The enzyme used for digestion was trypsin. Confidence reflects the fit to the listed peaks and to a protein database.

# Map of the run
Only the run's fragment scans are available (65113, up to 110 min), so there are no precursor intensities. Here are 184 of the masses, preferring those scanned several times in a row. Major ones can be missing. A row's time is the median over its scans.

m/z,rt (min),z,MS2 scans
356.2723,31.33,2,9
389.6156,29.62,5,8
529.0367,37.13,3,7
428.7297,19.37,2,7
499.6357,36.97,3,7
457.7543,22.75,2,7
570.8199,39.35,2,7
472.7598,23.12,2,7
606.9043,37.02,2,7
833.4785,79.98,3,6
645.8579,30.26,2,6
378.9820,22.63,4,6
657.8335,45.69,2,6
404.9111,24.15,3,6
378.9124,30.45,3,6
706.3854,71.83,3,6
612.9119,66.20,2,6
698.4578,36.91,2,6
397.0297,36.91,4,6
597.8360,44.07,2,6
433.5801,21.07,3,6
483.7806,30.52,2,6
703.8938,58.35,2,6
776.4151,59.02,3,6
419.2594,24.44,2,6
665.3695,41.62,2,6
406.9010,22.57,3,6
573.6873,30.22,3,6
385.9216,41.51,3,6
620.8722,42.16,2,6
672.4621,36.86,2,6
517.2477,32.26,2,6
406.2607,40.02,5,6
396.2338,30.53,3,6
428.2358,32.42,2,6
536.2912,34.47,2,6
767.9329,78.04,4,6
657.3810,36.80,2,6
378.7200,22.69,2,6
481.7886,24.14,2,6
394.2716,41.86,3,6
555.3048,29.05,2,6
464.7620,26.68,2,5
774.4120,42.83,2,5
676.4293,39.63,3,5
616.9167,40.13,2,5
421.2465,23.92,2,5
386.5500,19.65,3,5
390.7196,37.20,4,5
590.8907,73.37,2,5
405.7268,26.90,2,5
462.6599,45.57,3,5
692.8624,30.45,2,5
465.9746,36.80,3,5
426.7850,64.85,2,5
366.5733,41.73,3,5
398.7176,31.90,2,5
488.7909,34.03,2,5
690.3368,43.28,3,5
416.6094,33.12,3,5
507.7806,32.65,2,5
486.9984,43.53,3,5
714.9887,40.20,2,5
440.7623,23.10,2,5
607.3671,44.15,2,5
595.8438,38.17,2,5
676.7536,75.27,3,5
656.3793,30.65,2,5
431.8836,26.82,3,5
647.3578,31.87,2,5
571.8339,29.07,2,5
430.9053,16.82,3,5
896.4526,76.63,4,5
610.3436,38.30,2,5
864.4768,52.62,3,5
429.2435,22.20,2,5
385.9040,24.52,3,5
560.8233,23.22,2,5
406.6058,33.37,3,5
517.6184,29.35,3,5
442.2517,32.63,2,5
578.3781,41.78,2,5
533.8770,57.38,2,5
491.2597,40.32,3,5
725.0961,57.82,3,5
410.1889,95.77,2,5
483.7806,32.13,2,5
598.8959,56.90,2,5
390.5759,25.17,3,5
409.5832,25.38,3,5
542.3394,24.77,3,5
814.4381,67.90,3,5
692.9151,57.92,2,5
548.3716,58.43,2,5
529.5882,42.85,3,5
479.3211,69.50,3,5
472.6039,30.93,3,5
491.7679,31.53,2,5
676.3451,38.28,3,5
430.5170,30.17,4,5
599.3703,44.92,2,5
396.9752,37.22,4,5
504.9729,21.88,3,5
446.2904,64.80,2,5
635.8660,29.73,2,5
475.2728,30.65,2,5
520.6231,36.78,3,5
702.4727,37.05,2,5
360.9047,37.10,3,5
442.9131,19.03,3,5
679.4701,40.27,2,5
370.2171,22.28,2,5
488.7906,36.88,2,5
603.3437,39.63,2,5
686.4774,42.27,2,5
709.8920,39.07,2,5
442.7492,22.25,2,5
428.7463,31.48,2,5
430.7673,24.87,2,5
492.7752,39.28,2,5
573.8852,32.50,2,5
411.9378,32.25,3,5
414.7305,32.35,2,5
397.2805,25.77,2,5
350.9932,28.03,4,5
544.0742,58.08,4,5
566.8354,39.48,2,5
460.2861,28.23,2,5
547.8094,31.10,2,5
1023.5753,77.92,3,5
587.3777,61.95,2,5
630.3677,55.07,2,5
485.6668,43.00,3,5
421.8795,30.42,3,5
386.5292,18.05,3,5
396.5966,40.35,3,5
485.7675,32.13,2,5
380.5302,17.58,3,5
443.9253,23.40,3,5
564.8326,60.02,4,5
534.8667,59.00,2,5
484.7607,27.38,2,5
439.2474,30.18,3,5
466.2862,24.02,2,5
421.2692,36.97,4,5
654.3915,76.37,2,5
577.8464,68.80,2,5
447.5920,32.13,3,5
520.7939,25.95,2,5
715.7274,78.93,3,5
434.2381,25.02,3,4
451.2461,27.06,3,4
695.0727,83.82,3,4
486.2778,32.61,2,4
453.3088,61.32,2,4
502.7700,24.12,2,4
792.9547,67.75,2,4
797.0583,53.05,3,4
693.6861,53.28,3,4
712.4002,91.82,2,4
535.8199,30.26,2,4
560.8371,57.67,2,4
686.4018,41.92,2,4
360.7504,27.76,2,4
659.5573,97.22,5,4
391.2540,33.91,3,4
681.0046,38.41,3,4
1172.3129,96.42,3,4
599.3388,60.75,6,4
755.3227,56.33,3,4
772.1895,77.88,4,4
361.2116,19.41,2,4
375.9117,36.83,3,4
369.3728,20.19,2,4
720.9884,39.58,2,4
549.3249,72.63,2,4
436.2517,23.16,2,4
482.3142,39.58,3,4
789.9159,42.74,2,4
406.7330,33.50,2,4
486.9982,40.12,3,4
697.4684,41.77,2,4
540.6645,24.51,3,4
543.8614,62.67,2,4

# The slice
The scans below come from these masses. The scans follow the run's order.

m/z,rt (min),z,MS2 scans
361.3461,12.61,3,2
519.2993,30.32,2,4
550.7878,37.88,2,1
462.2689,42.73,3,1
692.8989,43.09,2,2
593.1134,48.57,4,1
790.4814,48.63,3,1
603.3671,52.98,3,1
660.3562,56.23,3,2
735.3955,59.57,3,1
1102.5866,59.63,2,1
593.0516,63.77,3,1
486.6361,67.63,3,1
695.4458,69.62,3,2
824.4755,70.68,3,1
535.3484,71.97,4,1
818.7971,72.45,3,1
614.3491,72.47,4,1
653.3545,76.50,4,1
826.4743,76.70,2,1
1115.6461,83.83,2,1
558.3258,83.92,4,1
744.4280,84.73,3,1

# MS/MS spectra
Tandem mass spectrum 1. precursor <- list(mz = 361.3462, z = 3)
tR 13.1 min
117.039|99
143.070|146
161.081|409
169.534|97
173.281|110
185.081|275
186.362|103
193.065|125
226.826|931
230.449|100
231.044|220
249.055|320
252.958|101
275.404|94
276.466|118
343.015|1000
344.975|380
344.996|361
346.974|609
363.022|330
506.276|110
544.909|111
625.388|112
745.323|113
Likeliest peptide: unassigned

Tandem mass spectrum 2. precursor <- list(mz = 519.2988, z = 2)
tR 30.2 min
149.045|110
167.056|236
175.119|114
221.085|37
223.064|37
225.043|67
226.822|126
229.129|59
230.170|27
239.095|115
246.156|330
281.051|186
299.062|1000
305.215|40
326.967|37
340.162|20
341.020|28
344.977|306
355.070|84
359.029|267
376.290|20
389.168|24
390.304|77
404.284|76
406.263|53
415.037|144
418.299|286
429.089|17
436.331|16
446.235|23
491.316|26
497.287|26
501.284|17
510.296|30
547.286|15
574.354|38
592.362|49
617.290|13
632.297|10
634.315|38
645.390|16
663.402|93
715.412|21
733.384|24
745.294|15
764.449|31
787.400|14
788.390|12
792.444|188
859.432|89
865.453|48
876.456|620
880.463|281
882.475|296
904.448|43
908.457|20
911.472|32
Likeliest peptide: [TMTpro]-VSTAEAR (confident)
Annotated peaks: y1 = 175.119, y2-NH3 = 229.129, y2 = 246.156, intact tag = 305.215, a1 = 376.290, b1 = 404.284, y4 = 446.235, b2 = 491.316, parent-H2O++ = 510.296, y5 = 547.286, b3-H2O = 574.354, b3 = 592.362, y6-NH3 = 617.290, y6 = 634.315, b4-H2O = 645.390, b4 = 663.402, a5 = 764.449, b5 = 792.444

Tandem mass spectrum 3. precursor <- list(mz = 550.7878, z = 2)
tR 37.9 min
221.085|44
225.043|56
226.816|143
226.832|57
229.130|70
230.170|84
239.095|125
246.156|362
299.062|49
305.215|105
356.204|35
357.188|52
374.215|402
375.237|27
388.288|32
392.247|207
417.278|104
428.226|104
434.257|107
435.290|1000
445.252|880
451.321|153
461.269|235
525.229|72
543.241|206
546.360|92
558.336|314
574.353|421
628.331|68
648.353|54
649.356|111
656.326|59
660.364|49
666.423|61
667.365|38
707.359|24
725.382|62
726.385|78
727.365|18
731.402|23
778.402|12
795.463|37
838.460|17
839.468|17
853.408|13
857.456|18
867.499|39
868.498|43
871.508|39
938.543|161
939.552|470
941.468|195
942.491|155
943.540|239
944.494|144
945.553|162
Likeliest peptide: no peptide assigned

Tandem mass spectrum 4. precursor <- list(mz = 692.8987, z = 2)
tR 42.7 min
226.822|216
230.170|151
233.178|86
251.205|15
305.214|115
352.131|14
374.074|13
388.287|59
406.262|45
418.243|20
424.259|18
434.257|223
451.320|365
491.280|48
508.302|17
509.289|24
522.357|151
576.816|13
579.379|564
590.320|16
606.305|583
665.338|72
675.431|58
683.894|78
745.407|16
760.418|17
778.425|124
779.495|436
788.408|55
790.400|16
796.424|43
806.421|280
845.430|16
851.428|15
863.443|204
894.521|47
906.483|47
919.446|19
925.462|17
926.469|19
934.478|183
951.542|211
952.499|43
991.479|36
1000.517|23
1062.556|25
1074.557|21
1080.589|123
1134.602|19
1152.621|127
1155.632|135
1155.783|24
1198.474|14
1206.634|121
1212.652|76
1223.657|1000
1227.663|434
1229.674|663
Likeliest peptide: [TMTpro]-EGDSIGAK[TMTpro] (confident)
Annotated peaks: intact tag = 305.214, a1 = 406.262, b1 = 434.257, y1 = 451.320, b2 = 491.280, y2 = 522.357, y3 = 579.379, b3 = 606.305, y4-NH3 = 675.431, parent-H2O++ = 683.894, a5 = 778.425, y5 = 779.495, b5-H2O = 788.408, b5 = 806.421, b6-H2O = 845.430, b6 = 863.443, y6 = 894.521, a7 = 906.483, b7 = 934.478, y7 = 951.542

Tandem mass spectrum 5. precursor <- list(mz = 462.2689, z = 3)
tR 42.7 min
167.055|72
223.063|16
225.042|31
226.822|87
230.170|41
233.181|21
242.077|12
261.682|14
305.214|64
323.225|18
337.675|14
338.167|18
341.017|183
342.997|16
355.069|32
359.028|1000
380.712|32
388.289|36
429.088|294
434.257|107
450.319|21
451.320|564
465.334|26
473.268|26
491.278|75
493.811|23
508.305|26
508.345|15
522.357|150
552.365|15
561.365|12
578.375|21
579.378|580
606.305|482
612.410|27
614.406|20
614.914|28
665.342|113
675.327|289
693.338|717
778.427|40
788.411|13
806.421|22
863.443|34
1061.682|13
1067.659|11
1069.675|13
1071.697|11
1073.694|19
The same neutral mass as scan 4, at another charge and at about the same time. Shared peaks include scan 4's b1, b2, b3, b5, b6, y1, y2 and y3.
Likeliest peptide: [TMTpro]-EGDSIGAK[TMTpro] (confident)
Annotated peaks: y2++ = 261.682, intact tag = 305.214, b1 = 434.257, y1 = 451.320, b2-H2O = 473.268, b2 = 491.278, y2 = 522.357, y3-H2O = 561.365, y3 = 579.378, b3 = 606.305, a4 = 665.342, b4-H2O = 675.327, b4 = 693.338, a5 = 778.427, b5-H2O = 788.411, b5 = 806.421, b6 = 863.443

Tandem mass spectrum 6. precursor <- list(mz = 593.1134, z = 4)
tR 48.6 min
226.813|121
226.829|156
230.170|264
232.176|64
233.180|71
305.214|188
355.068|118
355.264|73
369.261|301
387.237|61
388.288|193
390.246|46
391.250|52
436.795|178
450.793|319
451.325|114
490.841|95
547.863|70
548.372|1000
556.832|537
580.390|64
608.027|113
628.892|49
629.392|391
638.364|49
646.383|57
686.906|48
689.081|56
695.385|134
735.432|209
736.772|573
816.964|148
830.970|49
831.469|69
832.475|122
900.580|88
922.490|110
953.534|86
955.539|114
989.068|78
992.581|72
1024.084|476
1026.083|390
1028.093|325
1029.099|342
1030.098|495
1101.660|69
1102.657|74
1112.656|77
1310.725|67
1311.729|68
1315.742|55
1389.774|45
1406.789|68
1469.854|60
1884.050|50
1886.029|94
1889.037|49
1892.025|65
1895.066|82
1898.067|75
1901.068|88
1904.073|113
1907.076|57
Likeliest peptide: [TMTpro]-K[TMTpro]YPDYNK[TMTpro]PK[TMTpro] (confident)
Annotated peaks: intact tag = 305.214, b1++ = 369.261, b2++ = 450.793, y3++ = 490.841, y4++ = 547.863, y2 = 548.372, b4++ = 556.832, b7+++ = 608.027, y5++ = 629.392, b5++ = 638.364, y6++ = 686.906, b6++ = 695.385, y7++ = 735.432, y8++ = 816.964, b2 = 900.580, internal PDYNK[TMTpro] = 922.490, b4 = 1112.656, b6 = 1389.774, y7 = 1469.854

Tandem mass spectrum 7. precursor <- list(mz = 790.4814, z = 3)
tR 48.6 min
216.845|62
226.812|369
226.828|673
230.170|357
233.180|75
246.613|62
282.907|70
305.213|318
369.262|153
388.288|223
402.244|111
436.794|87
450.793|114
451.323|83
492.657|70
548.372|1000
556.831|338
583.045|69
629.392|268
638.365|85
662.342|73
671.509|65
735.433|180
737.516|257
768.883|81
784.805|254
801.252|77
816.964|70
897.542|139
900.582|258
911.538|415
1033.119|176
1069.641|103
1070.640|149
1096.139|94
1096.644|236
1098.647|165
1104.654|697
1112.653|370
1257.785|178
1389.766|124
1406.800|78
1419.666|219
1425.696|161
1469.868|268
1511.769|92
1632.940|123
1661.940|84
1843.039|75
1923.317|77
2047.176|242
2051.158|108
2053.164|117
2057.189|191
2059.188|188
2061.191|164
Same neutral mass as scan 6, in a different charge state and at about the same time. Shared peaks include scan 6's b4++, b5++, b6, y2, y5++, y7, y7++ and y8++.
Likeliest peptide: [TMTpro]-K[TMTpro]YPDYNK[TMTpro]PK[TMTpro] (confident)
Annotated peaks: intact tag = 305.213, b1++ = 369.262, b2++ = 450.793, y1 = 451.323, y2 = 548.372, b4++ = 556.831, y5++ = 629.392, b5++ = 638.365, y7++ = 735.433, b1 = 737.516, parent-NH3+++ = 784.805, y8++ = 816.964, b2 = 900.582, b7++ = 911.538, b4 = 1112.653, y5 = 1257.785, b6 = 1389.766, y7 = 1469.868, y8 = 1632.940

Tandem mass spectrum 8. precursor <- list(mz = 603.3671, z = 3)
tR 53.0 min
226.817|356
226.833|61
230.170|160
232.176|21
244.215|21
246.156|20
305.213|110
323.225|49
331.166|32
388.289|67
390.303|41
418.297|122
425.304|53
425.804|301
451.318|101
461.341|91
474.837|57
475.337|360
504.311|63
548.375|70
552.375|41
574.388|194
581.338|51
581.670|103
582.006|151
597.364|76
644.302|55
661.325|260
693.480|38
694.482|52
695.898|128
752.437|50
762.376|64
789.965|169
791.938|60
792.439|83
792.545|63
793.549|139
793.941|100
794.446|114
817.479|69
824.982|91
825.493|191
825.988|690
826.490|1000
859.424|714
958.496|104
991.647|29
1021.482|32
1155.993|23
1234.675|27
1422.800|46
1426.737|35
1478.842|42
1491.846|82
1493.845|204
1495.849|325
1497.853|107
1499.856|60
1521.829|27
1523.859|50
Likeliest peptide: [TMTpro]-LK[TMTpro]VPTPGSSSAR (confident)
Annotated peaks: y2 = 246.156, intact tag = 305.213, y7++ = 331.166, a1 = 390.303, b1 = 418.297, b2++ = 425.804, b3++ = 475.337, b5++ = 574.388, parent-H2O+++ = 597.364, y7-NH3 = 644.302, y7 = 661.325, y11++ = 695.898, y8 = 762.376, y9 = 859.424, y10 = 958.496

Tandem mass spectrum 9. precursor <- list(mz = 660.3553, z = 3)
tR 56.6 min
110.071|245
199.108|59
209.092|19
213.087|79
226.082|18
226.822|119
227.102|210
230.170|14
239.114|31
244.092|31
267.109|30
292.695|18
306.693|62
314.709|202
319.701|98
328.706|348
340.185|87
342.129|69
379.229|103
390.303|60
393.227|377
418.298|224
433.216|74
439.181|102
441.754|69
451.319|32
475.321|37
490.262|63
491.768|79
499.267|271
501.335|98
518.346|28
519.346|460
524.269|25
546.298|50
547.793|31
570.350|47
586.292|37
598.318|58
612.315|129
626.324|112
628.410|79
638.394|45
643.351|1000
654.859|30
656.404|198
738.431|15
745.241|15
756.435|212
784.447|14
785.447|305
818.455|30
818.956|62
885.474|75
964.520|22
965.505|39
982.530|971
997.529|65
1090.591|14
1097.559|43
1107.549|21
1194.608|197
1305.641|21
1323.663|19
Likeliest peptide: [TMTpro]-ITHEPDPEIPLGSNR (confident)
Annotated peaks: imm H = 110.071, internal EP-CO = 199.108, internal EP-H2O = 209.092, internal PD = 213.087, internal EP = 227.102, internal TH = 239.114, internal HE = 267.109, b3-H2O++ = 319.701, b3++ = 328.706, internal PEI = 340.185, internal EPD = 342.129, a1 = 390.303, b4++ = 393.227, b1 = 418.298, y4 = 433.216, internal EPDP = 439.181, b5++ = 441.754, b6-H2O++ = 490.262, y9++ = 491.768, b6++ = 499.267, b2-H2O = 501.335, b2 = 519.346, y5 = 546.298, b7++ = 547.793, b8++ = 612.315, y6-NH3 = 626.324, a3 = 628.410, b3-H2O = 638.394, y6 = 643.351, b3 = 656.404, y7-H2O = 738.431, y7 = 756.435, b4 = 785.447, y8 = 885.474, y9-H2O = 964.520, y9-NH3 = 965.505, y9 = 982.530, b6 = 997.529, y10 = 1097.559, y11 = 1194.608, y12-H2O = 1305.641, y12 = 1323.663

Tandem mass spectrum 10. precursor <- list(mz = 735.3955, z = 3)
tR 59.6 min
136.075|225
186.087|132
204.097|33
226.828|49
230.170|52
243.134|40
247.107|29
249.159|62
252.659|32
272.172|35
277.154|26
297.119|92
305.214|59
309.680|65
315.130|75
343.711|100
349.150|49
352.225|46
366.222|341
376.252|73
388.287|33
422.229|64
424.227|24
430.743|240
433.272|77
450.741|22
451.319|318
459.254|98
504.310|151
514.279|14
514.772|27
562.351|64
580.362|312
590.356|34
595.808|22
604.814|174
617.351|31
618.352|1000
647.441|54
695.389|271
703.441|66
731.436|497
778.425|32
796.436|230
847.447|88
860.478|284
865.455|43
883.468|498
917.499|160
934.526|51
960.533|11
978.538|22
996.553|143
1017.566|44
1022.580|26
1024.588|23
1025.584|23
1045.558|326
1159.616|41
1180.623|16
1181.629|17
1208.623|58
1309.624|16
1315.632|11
Likeliest peptide: [TMTpro]-AGANIEGQYLSTDEK[TMTpro] (confident)
Annotated peaks: imm Y = 136.075, internal AN = 186.087, internal IE = 243.134, internal YL-CO = 249.159, internal YL = 277.154, internal EGQ-H2O = 297.119, intact tag = 305.214, internal EGQ = 315.130, internal GQY = 349.150, b1 = 376.252, b2 = 433.272, y1 = 451.319, b3 = 504.310, y2-H2O = 562.351, y2 = 580.362, a4 = 590.356, b4 = 618.352, y3 = 695.389, a5 = 703.441, b5 = 731.436, y4-H2O = 778.425, y4 = 796.436, b6 = 860.478, y5-H2O = 865.455, y5 = 883.468, b7 = 917.499, y6-H2O = 978.538, y6 = 996.553, a8 = 1017.566, b8 = 1045.558, y7 = 1159.616, a9 = 1180.623, a9 M+1 = 1181.629, b9 = 1208.623

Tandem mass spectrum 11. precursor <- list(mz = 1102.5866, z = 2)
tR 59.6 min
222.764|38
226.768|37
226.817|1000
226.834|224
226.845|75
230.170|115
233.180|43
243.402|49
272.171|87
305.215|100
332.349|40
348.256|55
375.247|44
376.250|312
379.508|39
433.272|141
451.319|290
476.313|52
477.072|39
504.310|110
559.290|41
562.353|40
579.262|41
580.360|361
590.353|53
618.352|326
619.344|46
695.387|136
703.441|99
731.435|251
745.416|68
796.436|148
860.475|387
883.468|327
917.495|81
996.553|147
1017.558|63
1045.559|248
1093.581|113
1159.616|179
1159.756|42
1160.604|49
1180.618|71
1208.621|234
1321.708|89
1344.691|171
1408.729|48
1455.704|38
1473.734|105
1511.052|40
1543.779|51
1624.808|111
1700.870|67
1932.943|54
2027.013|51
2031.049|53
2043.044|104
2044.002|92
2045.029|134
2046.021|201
The same neutral mass as scan 10, at another charge and at about the same time. Recurring here: scan 10's b9, y1, y2, y3, y4, y5, y6 and y7.
Likeliest peptide: [TMTpro]-AGANIEGQYLSTDEK[TMTpro] (confident)
Annotated peaks: intact tag = 305.215, a1 = 348.256, b1 = 376.250, b2 = 433.272, y1 = 451.319, a3 = 476.313, b3 = 504.310, y2-H2O = 562.353, y2 = 580.360, a4 = 590.353, b4 = 618.352, y3 = 695.387, a5 = 703.441, b5 = 731.435, y4 = 796.436, b6 = 860.475, y5 = 883.468, b7 = 917.495, y6 = 996.553, a8 = 1017.558, b8 = 1045.559, parent-H2O++ = 1093.581, y7 = 1159.616, a9 = 1180.618, b9 = 1208.621, b10 = 1321.708, y9 = 1344.691, b11 = 1408.729, y10 = 1473.734, b13 = 1624.808, y12 = 1700.870

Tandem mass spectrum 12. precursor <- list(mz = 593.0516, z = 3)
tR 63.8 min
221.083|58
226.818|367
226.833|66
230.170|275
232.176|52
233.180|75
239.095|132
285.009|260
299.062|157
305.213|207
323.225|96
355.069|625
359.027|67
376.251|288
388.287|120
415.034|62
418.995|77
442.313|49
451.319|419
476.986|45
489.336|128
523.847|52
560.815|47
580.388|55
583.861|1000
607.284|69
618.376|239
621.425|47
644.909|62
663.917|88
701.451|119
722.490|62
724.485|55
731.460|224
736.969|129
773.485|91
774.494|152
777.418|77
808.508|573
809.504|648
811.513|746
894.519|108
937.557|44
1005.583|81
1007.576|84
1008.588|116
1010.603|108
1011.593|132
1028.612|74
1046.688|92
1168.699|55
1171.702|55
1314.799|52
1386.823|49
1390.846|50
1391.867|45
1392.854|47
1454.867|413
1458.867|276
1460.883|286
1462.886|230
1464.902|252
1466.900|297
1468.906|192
Likeliest peptide: [TMTpro]-ALELYK[TMTpro]K[TMTpro] (confident)
Annotated peaks: intact tag = 305.213, b1 = 376.251, y2++ = 442.313, y1 = 451.319, b2 = 489.336, y3++ = 523.847, y4++ = 580.388, b3 = 618.376, y5++ = 644.909, b6++ = 663.917, y6++ = 701.451, b4 = 731.460, b5 = 894.519, y3 = 1046.688

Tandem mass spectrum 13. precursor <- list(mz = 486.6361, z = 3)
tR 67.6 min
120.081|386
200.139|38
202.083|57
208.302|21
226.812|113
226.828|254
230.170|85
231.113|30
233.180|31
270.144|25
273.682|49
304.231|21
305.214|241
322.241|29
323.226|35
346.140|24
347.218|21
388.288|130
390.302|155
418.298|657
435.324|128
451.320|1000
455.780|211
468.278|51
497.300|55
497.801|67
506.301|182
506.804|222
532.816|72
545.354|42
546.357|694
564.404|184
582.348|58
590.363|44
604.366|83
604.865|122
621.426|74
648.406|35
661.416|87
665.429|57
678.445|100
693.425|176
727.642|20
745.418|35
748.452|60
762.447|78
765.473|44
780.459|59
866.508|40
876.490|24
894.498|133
Likeliest peptide: [TMTpro]-IQFSNIK[TMTpro] (confident)
Annotated peaks: imm F = 120.081, internal SN = 202.083, intact tag = 305.214, a1 = 390.302, b1 = 418.298, y1 = 451.320, b2 = 546.357, y2 = 564.404, y3-NH3 = 661.416, a3 = 665.429, y3 = 678.445, b3 = 693.425, y4-NH3 = 748.452, b4-H2O = 762.447, y4 = 765.473, b4 = 780.459, a5 = 866.508, b5-H2O = 876.490, b5 = 894.498

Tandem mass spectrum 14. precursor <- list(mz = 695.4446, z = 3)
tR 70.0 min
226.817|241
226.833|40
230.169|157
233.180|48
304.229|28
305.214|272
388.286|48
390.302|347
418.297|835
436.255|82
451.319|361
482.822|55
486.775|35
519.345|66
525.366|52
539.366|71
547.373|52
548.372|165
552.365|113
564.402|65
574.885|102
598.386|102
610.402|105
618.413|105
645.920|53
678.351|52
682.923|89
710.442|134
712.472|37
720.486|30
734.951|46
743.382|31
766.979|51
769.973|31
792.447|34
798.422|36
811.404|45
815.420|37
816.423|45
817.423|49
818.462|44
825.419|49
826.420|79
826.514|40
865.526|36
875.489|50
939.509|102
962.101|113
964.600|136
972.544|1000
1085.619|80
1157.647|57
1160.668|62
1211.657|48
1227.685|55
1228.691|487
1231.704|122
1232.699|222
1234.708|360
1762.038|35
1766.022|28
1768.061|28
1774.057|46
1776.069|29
Likeliest peptide: [TMTpro]-LK[TMTpro]NLAAAEITK[TMTpro] (confident)
Annotated peaks: intact tag = 305.214, a1 = 390.302, b1 = 418.297, y1 = 451.319, b3++ = 482.822, b4++ = 539.366, y2 = 552.365, b5++ = 574.885, b6++ = 610.402, b7++ = 645.920, b8++ = 710.442, b9++ = 766.979, y5 = 865.526

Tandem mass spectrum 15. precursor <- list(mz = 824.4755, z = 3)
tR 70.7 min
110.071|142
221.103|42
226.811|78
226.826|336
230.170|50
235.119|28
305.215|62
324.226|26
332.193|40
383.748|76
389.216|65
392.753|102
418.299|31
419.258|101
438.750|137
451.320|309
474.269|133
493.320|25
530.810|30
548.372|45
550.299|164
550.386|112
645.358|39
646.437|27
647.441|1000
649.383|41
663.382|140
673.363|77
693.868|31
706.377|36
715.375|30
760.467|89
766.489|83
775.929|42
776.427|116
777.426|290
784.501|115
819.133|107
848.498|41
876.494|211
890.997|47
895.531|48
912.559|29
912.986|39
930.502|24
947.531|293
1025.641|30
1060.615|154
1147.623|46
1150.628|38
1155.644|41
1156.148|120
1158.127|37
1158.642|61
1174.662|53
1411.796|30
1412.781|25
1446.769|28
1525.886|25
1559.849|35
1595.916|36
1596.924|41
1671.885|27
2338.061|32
Likeliest peptide: [TMTpro]-NMINVALNNGTLQHPVK[TMTpro] (confident)
Annotated peaks: imm H = 110.071, internal HP = 235.119, intact tag = 305.215, y3++ = 324.226, y4++ = 392.753, b1 = 419.258, y1 = 451.320, b2 = 550.299, y2 = 550.386, y3 = 647.441, y9++ = 649.383, b3 = 663.382, y4-H2O = 766.489, b4 = 777.426, y4 = 784.501, a5 = 848.498, b5 = 876.494, y5-NH3 = 895.531, y5 = 912.559, b14++ = 912.986, b6-NH3 = 930.502, b6 = 947.531, y6 = 1025.641, b7 = 1060.615, b8 = 1174.662, y10 = 1411.796, b11 = 1446.769, b12 = 1559.849, y12 = 1595.916, y12 M+1 = 1596.924

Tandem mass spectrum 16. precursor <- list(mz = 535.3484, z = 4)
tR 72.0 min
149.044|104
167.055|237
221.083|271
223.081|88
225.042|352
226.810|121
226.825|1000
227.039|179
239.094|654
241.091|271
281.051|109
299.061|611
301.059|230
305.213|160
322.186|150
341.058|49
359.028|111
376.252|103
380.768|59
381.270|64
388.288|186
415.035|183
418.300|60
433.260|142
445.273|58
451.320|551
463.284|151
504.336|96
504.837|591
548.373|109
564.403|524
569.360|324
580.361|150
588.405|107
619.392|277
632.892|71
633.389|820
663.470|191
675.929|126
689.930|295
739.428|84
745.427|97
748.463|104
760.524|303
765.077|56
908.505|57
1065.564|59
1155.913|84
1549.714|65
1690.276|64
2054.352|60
Likeliest peptide: [TMTpro]-ASIK[TMTpro]EQLPVLK[TMTpro] (confident)
Annotated peaks: intact tag = 305.213, b1 = 376.252, y4++ = 380.768, b2-H2O = 445.273, y1 = 451.320, b2 = 463.284, b4++ = 504.837, a3 = 548.373, y2 = 564.403, b5++ = 569.360, b6++ = 633.389, y3 = 663.470, b7++ = 689.930, y4 = 760.524

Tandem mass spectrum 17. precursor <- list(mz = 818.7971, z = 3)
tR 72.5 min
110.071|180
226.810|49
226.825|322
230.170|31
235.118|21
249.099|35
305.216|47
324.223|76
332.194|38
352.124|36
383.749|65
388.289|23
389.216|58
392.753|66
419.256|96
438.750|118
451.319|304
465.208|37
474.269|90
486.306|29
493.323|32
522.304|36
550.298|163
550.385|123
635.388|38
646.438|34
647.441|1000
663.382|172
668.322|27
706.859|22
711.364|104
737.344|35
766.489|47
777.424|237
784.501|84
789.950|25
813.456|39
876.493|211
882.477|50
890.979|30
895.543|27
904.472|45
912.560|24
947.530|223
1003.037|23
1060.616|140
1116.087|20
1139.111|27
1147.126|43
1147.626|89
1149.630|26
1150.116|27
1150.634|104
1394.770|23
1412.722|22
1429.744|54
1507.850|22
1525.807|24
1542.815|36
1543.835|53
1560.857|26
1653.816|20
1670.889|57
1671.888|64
Likeliest peptide: [TMTpro]-NMINVALN[Ammonia-loss]NGTLQHPVK[TMTpro] (unlikely); [TMTpro]-NMINVALNN[Ammonia-loss]GTLQHPVK[TMTpro] (unlikely)
The peaks do not settle the modification site.
Annotated peaks under the best match: imm H = 110.071, internal HP = 235.118, intact tag = 305.216, y3++ = 324.223, y4++ = 392.753, b1 = 419.256, y1 = 451.319, a2 = 522.304, b2 = 550.298, y2 = 550.385, a3 = 635.388, y3 = 647.441, b3 = 663.382, y4-H2O = 766.489, b4 = 777.424, y4 = 784.501, y12++ = 789.950, b5 = 876.493, y5-NH3 = 895.543, b14++ = 904.472, y5 = 912.560, b6 = 947.530, b7 = 1060.616, y10 = 1394.770, b11-NH3 = 1412.722, b11 = 1429.744, y11 = 1507.850, b12-NH3 = 1525.807, b12 = 1542.815, b13 = 1670.889, b13 M+1 = 1671.888

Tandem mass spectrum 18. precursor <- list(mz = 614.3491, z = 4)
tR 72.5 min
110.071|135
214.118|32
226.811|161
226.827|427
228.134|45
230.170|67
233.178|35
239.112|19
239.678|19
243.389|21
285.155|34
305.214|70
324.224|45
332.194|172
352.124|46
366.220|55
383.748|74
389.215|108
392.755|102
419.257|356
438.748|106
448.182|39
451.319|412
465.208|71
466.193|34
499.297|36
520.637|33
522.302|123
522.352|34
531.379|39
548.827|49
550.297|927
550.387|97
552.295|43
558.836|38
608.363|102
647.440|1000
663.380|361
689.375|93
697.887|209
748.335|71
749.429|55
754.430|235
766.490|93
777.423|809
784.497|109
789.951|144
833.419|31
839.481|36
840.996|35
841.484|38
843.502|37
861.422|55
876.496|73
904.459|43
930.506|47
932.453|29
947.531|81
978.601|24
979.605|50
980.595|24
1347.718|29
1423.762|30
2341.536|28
Likeliest peptide: [TMTpro]-NMINVALN[Ammonia-loss]NGTLQHPVK[TMTpro] (unlikely); [TMTpro]-NMINVALNN[Ammonia-loss]GTLQHPVK[TMTpro] (unlikely); [TMTpro]-NMINVALNNGTLQ[Ammonia-loss]HPVK[TMTpro] (unlikely)
The peaks do not settle the modification site.
Annotated peaks under the best match: imm H = 110.071, internal NV = 214.118, internal IN = 228.134, internal NVA = 285.155, intact tag = 305.214, y3++ = 324.224, y4++ = 392.755, b1 = 419.257, y1 = 451.319, a2 = 522.302, b2 = 550.297, y2 = 550.387, y3 = 647.440, b3 = 663.380, y10-NH3++ = 689.375, y10++ = 697.887, a4 = 749.429, y11++ = 754.430, y4-H2O = 766.490, b4 = 777.423, y4 = 784.497, y12++ = 789.951, y13++ = 839.481, b5 = 876.496, b6-NH3 = 930.506, b6 = 947.531

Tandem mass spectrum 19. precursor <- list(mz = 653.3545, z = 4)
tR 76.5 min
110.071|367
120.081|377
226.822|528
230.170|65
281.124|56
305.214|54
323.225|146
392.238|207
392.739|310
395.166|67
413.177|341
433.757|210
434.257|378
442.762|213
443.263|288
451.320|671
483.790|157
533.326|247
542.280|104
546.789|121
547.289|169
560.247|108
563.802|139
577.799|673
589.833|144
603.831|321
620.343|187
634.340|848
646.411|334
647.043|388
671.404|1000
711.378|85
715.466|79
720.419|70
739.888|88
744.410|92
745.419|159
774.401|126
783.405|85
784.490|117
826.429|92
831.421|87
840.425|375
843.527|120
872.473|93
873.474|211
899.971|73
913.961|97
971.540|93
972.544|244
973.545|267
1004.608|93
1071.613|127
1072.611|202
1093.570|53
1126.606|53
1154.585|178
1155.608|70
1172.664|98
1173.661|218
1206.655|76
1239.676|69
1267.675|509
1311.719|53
Likeliest peptide: [TMTpro]-Q[Ammonia-loss]IWHSSGAIPGGSNFIGYK[TMTpro] (likely)
Annotated peaks: imm H = 110.071, imm F = 120.081, intact tag = 305.214, internal PGGSN = 413.177, y1 = 451.320, b7++ = 542.280, internal PGGSNF = 560.247, b8++ = 577.799, b9++ = 634.340, y3 = 671.404, b11++ = 711.378, b12++ = 739.888, b13-H2O++ = 774.401, b13++ = 783.405, y4 = 784.490, b14-H2O++ = 831.421, b14++ = 840.425, b15++ = 913.961, b8 = 1154.585, a9 = 1239.676, b9 = 1267.675

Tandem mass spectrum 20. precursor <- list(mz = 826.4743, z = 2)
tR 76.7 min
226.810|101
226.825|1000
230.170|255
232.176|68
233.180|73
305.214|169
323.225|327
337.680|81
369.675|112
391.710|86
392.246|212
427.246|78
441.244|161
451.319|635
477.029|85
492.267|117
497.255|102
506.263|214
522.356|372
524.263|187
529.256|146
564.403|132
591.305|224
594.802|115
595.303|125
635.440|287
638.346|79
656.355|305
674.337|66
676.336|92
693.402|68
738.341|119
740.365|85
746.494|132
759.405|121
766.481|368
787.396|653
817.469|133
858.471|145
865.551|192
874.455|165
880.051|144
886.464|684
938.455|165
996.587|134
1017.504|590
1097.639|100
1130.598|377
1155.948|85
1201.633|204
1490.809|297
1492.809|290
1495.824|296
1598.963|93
Likeliest peptide: [TMTpro]-SYTMVMLAK[TMTpro] (confident)
Annotated peaks: intact tag = 305.214, b1 = 392.246, y1 = 451.319, y2 = 522.356, y3 = 635.440, b3-H2O = 638.346, b3 = 656.355, a4 = 759.405, y4 = 766.481, b4 = 787.396, parent-H2O++ = 817.469, a5 = 858.471, y5 = 865.551, b5 = 886.464, y6 = 996.587, b6 = 1017.504, y7 = 1097.639, b7 = 1130.598, b8 = 1201.633

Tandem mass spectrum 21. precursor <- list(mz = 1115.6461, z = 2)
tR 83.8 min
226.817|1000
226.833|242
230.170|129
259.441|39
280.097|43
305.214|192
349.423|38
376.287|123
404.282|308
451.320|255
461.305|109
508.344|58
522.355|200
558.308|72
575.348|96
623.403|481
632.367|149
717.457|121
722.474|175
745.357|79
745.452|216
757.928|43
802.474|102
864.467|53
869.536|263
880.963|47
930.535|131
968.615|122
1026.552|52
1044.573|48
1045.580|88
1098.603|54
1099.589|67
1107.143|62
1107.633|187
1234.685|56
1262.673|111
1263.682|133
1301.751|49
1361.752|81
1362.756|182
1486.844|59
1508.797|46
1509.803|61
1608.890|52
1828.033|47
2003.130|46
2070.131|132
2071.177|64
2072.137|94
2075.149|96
Likeliest peptide: [TMTpro]-VGNGIGQNAFVFVTAK[TMTpro] (confident)
Annotated peaks: intact tag = 305.214, a1 = 376.287, b1 = 404.282, y1 = 451.320, b2 = 461.305, y2 = 522.355, b3 = 575.348, y3 = 623.403, b4 = 632.367, a5 = 717.457, y4 = 722.474, b5 = 745.452, b6 = 802.474, y5 = 869.536, b7 = 930.535, y6 = 968.615, b8-H2O = 1026.552, b8 = 1044.573, parent-NH3++ = 1107.143, a10 = 1234.685, b10 = 1262.673, b10 M+1 = 1263.682, b11 = 1361.752

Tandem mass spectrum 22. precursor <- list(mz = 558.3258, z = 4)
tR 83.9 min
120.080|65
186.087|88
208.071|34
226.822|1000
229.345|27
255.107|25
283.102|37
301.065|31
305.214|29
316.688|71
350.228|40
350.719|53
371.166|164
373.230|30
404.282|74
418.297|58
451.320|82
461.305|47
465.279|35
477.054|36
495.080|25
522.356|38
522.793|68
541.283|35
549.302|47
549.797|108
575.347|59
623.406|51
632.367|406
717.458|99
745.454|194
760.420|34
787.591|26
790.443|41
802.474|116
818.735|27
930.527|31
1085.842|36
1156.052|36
Same neutral mass as scan 21, at another charge and at about the same time. Recurring here: scan 21's b3, b4, b5, b6, b7, y1, y2 and y3.
Likeliest peptide: [TMTpro]-VGNGIGQNAFVFVTAK[TMTpro] (confident)
Annotated peaks: imm F = 120.080, intact tag = 305.214, internal GQNA = 371.166, b1 = 404.282, y1 = 451.320, b2 = 461.305, y2 = 522.356, b3 = 575.347, y3 = 623.406, b4 = 632.367, a5 = 717.458, b5 = 745.454, b6 = 802.474, b7 = 930.527

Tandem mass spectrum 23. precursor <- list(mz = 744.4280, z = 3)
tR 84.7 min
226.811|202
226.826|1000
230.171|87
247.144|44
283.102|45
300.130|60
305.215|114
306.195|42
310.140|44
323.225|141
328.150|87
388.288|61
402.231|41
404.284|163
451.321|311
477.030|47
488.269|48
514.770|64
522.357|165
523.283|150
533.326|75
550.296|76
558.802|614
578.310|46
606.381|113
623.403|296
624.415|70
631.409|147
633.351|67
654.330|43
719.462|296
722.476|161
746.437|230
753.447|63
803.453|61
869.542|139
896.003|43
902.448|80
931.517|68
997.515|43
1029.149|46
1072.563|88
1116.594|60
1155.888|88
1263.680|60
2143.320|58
Compared with scan 21, the neutral mass is about 0.98 Da heavier. Recurring here: scan 21's b1, y1, y2, y3, y4 and y5. Moved by the same mass: scan 21's b4 to 633.351, b5 to 746.437, b6 to 803.453, b7 to 931.517, b10 to 1263.680.
Likeliest peptide: [TMTpro]-VGN[Deamidated]GIGQNAFVFVTAK[TMTpro] (probable)
Annotated peaks: internal GQN = 300.130, intact tag = 305.215, b1 = 404.284, y1 = 451.321, y2 = 522.357, y3-NH3 = 606.381, y3 = 623.403, b4 = 633.351, y4 = 722.476, b5 = 746.437, b6 = 803.453, y5 = 869.542, b7 = 931.517, b9 = 1116.594, b10 = 1263.680

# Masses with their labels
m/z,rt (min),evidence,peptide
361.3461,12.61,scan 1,unassigned
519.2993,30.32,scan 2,[TMTpro]-VSTAEAR
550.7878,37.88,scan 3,unassigned
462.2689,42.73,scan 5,[TMTpro]-EGDSIGAK[TMTpro]
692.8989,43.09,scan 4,[TMTpro]-EGDSIGAK[TMTpro]
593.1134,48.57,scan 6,[TMTpro]-K[TMTpro]YPDYNK[TMTpro]PK[TMTpro]
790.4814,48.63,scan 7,[TMTpro]-K[TMTpro]YPDYNK[TMTpro]PK[TMTpro]
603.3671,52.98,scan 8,[TMTpro]-LK[TMTpro]VPTPGSSSAR
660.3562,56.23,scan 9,[TMTpro]-ITHEPDPEIPLGSNR
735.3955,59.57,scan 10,[TMTpro]-AGANIEGQYLSTDEK[TMTpro]
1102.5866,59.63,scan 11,[TMTpro]-AGANIEGQYLSTDEK[TMTpro]
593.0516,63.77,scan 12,[TMTpro]-ALELYK[TMTpro]K[TMTpro]
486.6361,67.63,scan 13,[TMTpro]-IQFSNIK[TMTpro]
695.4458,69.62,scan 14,[TMTpro]-LK[TMTpro]NLAAAEITK[TMTpro]
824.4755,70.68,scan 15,[TMTpro]-NMINVALNNGTLQHPVK[TMTpro]
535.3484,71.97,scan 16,[TMTpro]-ASIK[TMTpro]EQLPVLK[TMTpro]
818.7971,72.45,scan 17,[TMTpro]-NMINVALN[Ammonia-loss]NGTLQHPVK[TMTpro] (only a guess)
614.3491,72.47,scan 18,[TMTpro]-NMINVALN[Ammonia-loss]NGTLQHPVK[TMTpro] (only a guess)
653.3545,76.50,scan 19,[TMTpro]-Q[Ammonia-loss]IWHSSGAIPGGSNFIGYK[TMTpro] (uncertain)
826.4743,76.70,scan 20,[TMTpro]-SYTMVMLAK[TMTpro]
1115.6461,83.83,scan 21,[TMTpro]-VGNGIGQNAFVFVTAK[TMTpro]
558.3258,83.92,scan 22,[TMTpro]-VGNGIGQNAFVFVTAK[TMTpro]
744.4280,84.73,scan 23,[TMTpro]-VGN[Deamidated]GIGQNAFVFVTAK[TMTpro]